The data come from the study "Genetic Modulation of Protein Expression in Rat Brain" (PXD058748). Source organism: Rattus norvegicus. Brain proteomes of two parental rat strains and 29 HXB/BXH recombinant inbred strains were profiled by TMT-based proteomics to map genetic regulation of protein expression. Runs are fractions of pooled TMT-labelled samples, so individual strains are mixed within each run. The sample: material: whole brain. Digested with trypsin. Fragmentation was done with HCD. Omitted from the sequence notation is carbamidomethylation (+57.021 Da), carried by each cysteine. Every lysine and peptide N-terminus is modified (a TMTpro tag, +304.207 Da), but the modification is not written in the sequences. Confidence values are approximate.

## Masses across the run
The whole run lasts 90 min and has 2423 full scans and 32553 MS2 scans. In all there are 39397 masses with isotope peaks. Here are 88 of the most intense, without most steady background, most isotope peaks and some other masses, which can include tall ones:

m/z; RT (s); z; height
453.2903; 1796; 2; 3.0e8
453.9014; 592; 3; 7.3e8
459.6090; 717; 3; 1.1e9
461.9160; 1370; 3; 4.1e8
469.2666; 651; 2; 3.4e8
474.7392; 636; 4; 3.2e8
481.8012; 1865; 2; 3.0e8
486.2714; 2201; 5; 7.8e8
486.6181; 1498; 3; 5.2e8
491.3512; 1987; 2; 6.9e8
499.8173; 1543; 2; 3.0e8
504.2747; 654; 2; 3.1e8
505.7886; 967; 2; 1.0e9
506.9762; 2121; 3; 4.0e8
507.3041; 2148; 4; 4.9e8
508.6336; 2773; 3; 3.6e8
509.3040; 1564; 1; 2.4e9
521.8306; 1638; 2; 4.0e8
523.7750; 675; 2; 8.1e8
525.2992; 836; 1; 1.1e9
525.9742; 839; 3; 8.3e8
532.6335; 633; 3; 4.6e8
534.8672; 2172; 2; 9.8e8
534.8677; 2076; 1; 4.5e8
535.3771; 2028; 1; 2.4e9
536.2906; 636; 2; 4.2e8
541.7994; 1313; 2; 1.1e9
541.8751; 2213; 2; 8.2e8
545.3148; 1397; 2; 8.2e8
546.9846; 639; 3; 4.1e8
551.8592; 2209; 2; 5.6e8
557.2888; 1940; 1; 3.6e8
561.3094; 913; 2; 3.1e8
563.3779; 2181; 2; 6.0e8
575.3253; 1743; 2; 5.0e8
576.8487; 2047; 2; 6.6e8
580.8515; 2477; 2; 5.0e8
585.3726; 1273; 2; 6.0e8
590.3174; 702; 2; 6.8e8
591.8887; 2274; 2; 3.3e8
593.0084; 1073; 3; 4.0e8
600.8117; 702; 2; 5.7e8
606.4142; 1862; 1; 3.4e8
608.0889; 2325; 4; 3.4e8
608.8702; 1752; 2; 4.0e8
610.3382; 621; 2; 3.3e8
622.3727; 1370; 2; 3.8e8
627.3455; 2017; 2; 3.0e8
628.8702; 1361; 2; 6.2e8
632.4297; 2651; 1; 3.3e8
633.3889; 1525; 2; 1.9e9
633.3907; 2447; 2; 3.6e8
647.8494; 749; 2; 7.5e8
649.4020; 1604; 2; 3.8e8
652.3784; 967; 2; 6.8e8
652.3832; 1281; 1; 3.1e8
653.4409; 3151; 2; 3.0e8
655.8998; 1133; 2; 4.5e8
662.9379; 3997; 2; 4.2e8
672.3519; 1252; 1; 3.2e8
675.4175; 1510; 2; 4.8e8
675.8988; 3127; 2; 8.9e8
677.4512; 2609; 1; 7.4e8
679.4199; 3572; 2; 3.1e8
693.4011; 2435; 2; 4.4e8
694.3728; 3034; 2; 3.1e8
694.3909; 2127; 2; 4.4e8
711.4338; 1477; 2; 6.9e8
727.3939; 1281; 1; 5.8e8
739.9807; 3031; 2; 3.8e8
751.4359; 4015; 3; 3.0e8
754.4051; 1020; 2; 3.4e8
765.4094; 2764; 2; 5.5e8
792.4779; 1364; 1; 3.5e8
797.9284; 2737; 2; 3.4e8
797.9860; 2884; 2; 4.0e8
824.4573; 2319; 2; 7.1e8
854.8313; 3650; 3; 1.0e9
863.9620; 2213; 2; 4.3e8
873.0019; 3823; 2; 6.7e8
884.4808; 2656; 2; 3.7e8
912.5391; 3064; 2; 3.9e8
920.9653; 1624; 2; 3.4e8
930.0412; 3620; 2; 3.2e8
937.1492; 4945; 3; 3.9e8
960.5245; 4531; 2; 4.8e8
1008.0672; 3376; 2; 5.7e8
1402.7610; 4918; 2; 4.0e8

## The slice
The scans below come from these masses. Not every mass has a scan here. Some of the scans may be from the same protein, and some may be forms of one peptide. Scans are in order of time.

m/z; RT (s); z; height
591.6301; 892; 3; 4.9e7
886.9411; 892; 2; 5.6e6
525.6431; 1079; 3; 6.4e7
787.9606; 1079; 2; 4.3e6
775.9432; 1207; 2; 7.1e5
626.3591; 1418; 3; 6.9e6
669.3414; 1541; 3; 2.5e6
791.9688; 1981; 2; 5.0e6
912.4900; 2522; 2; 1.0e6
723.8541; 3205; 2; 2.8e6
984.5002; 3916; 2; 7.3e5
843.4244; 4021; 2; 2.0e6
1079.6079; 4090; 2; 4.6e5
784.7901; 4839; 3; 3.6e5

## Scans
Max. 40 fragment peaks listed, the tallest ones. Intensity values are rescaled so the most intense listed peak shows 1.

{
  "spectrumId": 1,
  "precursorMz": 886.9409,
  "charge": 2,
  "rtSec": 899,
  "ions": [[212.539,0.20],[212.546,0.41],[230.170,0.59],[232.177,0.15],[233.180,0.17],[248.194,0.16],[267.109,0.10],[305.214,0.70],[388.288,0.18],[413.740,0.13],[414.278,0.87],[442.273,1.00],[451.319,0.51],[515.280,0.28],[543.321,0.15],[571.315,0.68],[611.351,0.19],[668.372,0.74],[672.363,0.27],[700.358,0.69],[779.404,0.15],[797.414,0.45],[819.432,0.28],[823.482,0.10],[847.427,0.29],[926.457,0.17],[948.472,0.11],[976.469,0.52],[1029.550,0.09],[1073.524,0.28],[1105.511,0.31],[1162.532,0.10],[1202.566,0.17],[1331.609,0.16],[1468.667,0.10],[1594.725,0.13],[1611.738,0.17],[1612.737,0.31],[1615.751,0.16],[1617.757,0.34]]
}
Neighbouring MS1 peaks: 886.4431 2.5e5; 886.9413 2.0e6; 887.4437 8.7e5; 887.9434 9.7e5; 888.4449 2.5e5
Possible identities:
1) HEEFEEGCK 0.99
Annotated peaks: 451.32 (y(1)), 611.35 (y(2)), 668.37 (y(3)), 797.41 (y(4)), 926.46 (y(5)), 1073.52 (y(6)), 1202.57 (y(7)), 1331.61 (y(8)), 442.27 (b(1)), 571.32 (b(2)), 700.36 (b(3)), 847.43 (b(4)), 976.47 (b(5)), 1105.51 (b(6)), 1162.53 (b(7)), 779.40 (y(4)-H2O), 414.28 (a(1)), 543.32 (a(2)), 672.36 (a(3)), 819.43 (a(4)), 948.47 (a(5)), 305.21 (intact tag)

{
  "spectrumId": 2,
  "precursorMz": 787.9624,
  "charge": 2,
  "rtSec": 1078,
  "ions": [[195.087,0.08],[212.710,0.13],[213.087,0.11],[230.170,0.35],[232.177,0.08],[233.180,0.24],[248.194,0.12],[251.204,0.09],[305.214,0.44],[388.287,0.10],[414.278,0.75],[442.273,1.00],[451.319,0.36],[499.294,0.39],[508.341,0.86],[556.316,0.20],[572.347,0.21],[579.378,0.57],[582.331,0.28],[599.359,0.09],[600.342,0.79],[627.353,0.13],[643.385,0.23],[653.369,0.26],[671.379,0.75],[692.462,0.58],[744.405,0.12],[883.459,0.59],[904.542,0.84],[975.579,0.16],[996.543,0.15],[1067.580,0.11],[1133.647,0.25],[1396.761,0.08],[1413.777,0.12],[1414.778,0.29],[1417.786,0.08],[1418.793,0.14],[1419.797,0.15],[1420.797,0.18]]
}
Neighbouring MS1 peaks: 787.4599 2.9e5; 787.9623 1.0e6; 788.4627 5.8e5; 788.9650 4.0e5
Possible identities:
1) HGASPELQK 0.98
Annotated peaks: 451.32 (y(1)), 579.38 (y(2)), 692.46 (y(3)), 1133.65 (y(8)), 442.27 (b(1)), 499.29 (b(2)), 883.46 (b(6)), 996.54 (b(7)), 414.28 (a(1)), 305.21 (intact tag)

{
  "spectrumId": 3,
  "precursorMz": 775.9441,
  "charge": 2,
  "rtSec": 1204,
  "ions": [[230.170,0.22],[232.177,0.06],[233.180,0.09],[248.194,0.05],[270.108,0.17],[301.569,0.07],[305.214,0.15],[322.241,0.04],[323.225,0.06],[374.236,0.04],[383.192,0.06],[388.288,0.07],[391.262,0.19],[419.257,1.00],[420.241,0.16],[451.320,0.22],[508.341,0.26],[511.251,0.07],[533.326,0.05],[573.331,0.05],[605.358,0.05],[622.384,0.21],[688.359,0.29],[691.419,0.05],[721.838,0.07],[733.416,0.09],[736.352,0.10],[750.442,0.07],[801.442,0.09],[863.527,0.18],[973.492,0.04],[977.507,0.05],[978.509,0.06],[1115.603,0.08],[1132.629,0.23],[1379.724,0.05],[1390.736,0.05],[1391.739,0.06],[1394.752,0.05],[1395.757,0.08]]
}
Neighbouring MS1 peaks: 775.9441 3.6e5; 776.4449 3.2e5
Possible identities:
1) NPGDLQNGK 0.99
Annotated peaks: 451.32 (y(1)), 508.34 (y(2)), 622.38 (y(3)), 750.44 (y(4)), 863.53 (y(5)), 1132.63 (y(8)), 419.26 (b(1)), 573.33 (b(3)), 688.36 (b(4)), 801.44 (b(5)), 605.36 (y(3)-NH3), 733.42 (y(4)-NH3), 1115.60 (y(8)-NH3), 391.26 (a(1)), 270.11 (internal-PGD), 383.19 (internal-PGDL), 511.25 (internal-PGDLQ), 305.21 (intact tag)

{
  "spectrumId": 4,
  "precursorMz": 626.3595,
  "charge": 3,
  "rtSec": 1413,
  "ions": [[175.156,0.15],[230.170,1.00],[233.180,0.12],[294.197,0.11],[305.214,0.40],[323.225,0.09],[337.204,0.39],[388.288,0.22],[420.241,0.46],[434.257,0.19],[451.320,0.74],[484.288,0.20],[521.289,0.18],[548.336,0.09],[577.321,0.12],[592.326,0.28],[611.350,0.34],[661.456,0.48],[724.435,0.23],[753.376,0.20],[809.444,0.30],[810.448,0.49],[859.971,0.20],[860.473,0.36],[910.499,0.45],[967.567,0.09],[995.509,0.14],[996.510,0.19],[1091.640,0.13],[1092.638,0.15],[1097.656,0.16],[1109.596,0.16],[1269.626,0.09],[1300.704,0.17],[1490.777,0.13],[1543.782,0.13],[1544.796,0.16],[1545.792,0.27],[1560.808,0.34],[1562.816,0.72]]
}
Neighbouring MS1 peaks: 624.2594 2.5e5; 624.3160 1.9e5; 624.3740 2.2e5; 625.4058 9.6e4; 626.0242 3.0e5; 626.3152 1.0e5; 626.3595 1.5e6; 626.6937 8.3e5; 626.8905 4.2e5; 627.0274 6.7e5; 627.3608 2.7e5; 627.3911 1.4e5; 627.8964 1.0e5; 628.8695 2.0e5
Possible identities:
1) DKDGELCK 0.99
Annotated peaks: 451.32 (y(1)), 611.35 (y(2)), 724.44 (y(3)), 910.50 (y(5)), 420.24 (b(1)), 967.57 (b(3)), 484.29 (b(3)(2+)), 577.32 (b(5)(2+)), 305.21 (intact tag)

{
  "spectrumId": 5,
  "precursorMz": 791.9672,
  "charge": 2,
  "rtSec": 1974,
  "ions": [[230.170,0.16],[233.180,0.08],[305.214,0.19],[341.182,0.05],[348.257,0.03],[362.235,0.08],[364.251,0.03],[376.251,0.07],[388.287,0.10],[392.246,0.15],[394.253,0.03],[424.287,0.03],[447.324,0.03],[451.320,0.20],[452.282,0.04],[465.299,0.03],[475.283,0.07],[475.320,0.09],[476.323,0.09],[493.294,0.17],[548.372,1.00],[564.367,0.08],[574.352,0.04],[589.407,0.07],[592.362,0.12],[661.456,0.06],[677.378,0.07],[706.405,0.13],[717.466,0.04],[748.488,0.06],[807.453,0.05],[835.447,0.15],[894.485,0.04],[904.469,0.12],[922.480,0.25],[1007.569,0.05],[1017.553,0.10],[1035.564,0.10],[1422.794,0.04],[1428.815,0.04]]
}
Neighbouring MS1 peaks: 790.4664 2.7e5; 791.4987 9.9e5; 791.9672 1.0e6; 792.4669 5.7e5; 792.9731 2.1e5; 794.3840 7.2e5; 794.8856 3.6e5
Possible identities:
1) STVNESLPK 0.99
Annotated peaks: 451.32 (y(1)), 548.37 (y(2)), 661.46 (y(3)), 748.49 (y(4)), 392.25 (b(1)), 493.29 (b(2)), 592.36 (b(3)), 706.41 (b(4)), 835.45 (b(5)), 922.48 (b(6)), 1035.56 (b(7)), 475.28 (b(2)-H2O), 574.35 (b(3)-H2O), 904.47 (b(6)-H2O), 1017.55 (b(7)-H2O), 364.25 (a(1)), 465.30 (a(2)), 564.37 (a(3)), 807.45 (a(5)), 894.49 (a(6)), 1007.57 (a(7)), 305.21 (intact tag)

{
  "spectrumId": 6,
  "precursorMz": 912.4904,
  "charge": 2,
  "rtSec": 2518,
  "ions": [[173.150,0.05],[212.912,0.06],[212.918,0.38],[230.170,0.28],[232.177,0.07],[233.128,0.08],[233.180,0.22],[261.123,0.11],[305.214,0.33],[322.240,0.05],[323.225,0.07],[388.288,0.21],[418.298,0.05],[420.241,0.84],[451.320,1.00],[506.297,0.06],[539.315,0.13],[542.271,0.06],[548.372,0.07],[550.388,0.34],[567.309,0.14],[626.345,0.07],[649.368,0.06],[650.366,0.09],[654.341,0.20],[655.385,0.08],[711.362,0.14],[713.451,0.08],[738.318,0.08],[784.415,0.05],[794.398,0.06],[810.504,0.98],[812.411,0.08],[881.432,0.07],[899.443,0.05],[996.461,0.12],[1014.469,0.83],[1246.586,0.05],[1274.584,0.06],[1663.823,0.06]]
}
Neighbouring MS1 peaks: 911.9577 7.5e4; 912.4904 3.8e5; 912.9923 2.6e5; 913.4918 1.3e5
Possible identities:
1) DFSGTSDPYVK 0.99
Annotated peaks: 451.32 (y(1)), 550.39 (y(2)), 713.45 (y(3)), 810.50 (y(4)), 420.24 (b(1)), 567.31 (b(2)), 654.34 (b(3)), 711.36 (b(4)), 812.41 (b(5)), 899.44 (b(6)), 1014.47 (b(7)), 1274.58 (b(9)), 794.40 (b(5)-H2O), 881.43 (b(6)-H2O), 996.46 (b(7)-H2O), 539.32 (a(2)), 626.35 (a(3)), 784.42 (a(5)), 1246.59 (a(9)), 233.13 (internal-PY-CO), 261.12 (internal-PY), 305.21 (intact tag)

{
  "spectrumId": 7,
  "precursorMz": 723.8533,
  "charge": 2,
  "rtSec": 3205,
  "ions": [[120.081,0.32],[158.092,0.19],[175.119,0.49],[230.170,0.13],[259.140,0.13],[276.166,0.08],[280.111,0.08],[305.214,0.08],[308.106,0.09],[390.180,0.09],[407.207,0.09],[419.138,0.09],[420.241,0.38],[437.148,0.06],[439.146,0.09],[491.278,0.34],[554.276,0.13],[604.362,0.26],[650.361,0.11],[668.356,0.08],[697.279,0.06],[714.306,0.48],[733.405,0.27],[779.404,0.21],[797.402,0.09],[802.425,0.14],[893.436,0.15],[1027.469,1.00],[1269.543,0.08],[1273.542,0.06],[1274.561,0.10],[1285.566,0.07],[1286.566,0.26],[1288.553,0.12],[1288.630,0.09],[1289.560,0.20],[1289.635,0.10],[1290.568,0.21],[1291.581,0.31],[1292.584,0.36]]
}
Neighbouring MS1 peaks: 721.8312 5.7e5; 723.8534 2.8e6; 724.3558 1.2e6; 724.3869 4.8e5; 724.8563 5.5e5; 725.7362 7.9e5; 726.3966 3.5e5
Possible identities:
1) DAIECFMTR 0.99
Annotated peaks: 175.12 (y(1)), 276.17 (y(2)), 407.21 (y(3)), 554.28 (y(4)), 714.31 (y(5)), 1027.47 (y(8)), 420.24 (b(1)), 491.28 (b(2)), 604.36 (b(3)), 733.41 (b(4)), 893.44 (b(5)), 158.09 (y(1)-NH3), 259.14 (y(2)-NH3), 390.18 (y(3)-NH3), 697.28 (y(5)-NH3), 280.11 (internal-CF-CO), 308.11 (internal-CF), 419.14 (internal-ECF-H2O), 437.15 (internal-ECF), 439.15 (internal-CFM), 120.08 (immonium F), 305.21 (intact tag)

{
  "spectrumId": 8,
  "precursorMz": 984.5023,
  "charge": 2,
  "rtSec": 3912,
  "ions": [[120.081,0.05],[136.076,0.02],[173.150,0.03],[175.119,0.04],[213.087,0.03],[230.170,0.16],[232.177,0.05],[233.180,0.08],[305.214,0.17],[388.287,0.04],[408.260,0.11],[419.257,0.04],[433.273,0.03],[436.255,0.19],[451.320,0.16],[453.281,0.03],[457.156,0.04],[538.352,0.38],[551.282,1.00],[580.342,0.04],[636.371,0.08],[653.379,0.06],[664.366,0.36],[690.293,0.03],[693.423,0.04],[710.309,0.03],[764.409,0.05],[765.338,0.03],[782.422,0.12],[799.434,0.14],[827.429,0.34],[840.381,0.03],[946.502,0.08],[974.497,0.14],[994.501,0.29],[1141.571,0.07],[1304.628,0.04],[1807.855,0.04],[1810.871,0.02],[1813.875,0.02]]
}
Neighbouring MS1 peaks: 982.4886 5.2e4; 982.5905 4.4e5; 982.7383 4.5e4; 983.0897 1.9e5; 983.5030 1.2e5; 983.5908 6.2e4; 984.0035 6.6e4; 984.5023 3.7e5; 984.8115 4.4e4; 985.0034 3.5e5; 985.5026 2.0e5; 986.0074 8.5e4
Possible identities:
1) MDIYFPDEDSK 0.99
Annotated peaks: 451.32 (y(1)), 538.35 (y(2)), 653.38 (y(3)), 782.42 (y(4)), 994.50 (y(6)), 1141.57 (y(7)), 1304.63 (y(8)), 436.26 (b(1)), 551.28 (b(2)), 664.37 (b(3)), 827.43 (b(4)), 974.50 (b(5)), 764.41 (y(4)-H2O), 408.26 (a(1)), 636.37 (a(3)), 799.43 (a(4)), 946.50 (a(5)), 213.09 (internal-PD), 457.16 (internal-PDED), 120.08 (immonium F), 136.08 (immonium Y), 305.21 (intact tag)

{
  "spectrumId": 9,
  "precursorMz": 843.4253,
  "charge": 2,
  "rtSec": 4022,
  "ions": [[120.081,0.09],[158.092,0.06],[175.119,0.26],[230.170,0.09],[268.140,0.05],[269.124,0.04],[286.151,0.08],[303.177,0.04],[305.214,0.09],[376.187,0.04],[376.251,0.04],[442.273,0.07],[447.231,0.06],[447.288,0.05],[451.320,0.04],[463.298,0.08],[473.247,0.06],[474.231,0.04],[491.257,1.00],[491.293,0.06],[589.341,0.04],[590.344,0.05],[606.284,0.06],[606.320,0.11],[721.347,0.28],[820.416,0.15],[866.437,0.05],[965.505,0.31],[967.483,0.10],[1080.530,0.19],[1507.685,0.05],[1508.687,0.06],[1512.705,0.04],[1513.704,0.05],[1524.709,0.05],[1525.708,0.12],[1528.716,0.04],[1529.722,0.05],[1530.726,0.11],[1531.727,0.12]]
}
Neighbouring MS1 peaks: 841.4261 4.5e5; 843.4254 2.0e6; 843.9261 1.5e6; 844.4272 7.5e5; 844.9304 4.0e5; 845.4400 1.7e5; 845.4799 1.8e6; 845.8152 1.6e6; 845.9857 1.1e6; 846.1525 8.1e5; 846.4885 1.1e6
Possible identities:
1) WDDVFLDSTQR 0.99
Annotated peaks: 175.12 (y(1)), 303.18 (y(2)), 491.26 (y(4)), 606.28 (y(5)), 866.44 (y(7)), 965.51 (y(8)), 1080.53 (y(9)), 491.29 (b(1)), 606.32 (b(2)), 721.35 (b(3)), 820.42 (b(4)), 967.48 (b(5)), 158.09 (y(1)-NH3), 286.15 (y(2)-NH3), 473.25 (y(4)-H2O), 474.23 (y(4)-NH3), 463.30 (a(1)), 376.19 (internal-FLD), 120.08 (immonium F), 305.21 (intact tag)

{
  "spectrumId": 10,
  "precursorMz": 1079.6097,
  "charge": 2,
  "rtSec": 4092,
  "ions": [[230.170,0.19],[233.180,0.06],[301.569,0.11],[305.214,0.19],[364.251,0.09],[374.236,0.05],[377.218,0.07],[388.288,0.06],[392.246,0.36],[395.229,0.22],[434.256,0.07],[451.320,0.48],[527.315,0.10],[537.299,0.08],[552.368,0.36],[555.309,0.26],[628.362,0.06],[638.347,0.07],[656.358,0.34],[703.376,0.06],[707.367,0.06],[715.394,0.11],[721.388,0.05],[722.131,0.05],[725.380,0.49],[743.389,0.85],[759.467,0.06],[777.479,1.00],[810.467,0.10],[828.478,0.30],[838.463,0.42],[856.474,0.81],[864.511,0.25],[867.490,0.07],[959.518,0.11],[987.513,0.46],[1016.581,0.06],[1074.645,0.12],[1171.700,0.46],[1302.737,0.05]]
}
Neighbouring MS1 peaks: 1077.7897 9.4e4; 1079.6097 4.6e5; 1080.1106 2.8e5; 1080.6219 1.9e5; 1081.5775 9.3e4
Possible identities:
1) SYTSLMPPLSPQTK 0.99
Annotated peaks: 451.32 (y(1)), 552.37 (y(2)), 777.48 (y(4)), 864.51 (y(5)), 1074.65 (y(7)), 1171.70 (y(8)), 1302.74 (y(9)), 392.25 (b(1)), 555.31 (b(2)), 656.36 (b(3)), 743.39 (b(4)), 856.47 (b(5)), 987.51 (b(6)), 759.47 (y(4)-H2O), 537.30 (b(2)-H2O), 638.35 (b(3)-H2O), 725.38 (b(4)-H2O), 838.46 (b(5)-H2O), 364.25 (a(1)), 527.32 (a(2)), 628.36 (a(3)), 715.39 (a(4)), 828.48 (a(5)), 959.52 (a(6)), 395.23 (internal-PPLS), 305.21 (intact tag)

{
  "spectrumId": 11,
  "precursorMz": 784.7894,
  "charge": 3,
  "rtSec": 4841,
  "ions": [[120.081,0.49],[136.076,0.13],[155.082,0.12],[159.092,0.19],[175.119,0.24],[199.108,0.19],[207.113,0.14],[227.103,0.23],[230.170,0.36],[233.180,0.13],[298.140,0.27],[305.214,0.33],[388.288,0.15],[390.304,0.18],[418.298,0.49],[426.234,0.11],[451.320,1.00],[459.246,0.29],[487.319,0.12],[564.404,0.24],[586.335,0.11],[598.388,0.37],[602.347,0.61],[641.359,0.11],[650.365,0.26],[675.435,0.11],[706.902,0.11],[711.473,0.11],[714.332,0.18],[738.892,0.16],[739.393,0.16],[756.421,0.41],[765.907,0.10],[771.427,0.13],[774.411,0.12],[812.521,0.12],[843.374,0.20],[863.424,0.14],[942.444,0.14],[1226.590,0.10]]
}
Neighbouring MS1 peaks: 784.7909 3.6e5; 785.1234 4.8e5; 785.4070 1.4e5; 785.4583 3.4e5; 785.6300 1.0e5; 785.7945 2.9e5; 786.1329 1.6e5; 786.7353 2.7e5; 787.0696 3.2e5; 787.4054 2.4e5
Possible identities:
1) SGDREALGLWSALQLK 0.90
Annotated peaks: 451.32 (y(1)), 564.40 (y(2)), 738.89 (b(11)(2+)), 774.41 (b(12)(2+)), 675.44 (y(3)-NH3), 159.09 (immonium W), 305.21 (intact tag), 739.39 (b(11)(2+)+i)

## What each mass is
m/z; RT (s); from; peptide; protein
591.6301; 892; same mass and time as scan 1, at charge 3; HEEFEEGCK; Glod4
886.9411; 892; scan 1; HEEFEEGCK; Glod4
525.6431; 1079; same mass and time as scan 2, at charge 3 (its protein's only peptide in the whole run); HGASPELQK; Pex11b (rests on one peptide)
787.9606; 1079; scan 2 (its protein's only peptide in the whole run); HGASPELQK; Pex11b (rests on one peptide)
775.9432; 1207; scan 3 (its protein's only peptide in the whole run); NPGDLQNGK; C4bpa (rests on one peptide)
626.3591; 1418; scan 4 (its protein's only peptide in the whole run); DKDGELCK; Trim2 (rests on one peptide)
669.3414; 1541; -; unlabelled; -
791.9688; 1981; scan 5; STVNESLPK; Reps2
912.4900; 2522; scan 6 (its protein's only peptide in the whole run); DFSGTSDPYVK; Syt9 (rests on one peptide)
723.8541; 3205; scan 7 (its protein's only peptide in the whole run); DAIECFMTR; Abhd17b (rests on one peptide)
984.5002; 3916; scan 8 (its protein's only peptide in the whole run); MDIYFPDEDSK; Afmid (rests on one peptide)
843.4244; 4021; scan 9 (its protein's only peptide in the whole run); WDDVFLDSTQR; Rpap3 (rests on one peptide)
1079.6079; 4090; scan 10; SYTSLMPPLSPQTK; Raph1
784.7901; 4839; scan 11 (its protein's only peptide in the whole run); SGDREALGLWSALQLK; Fn3krp (rests on one peptide)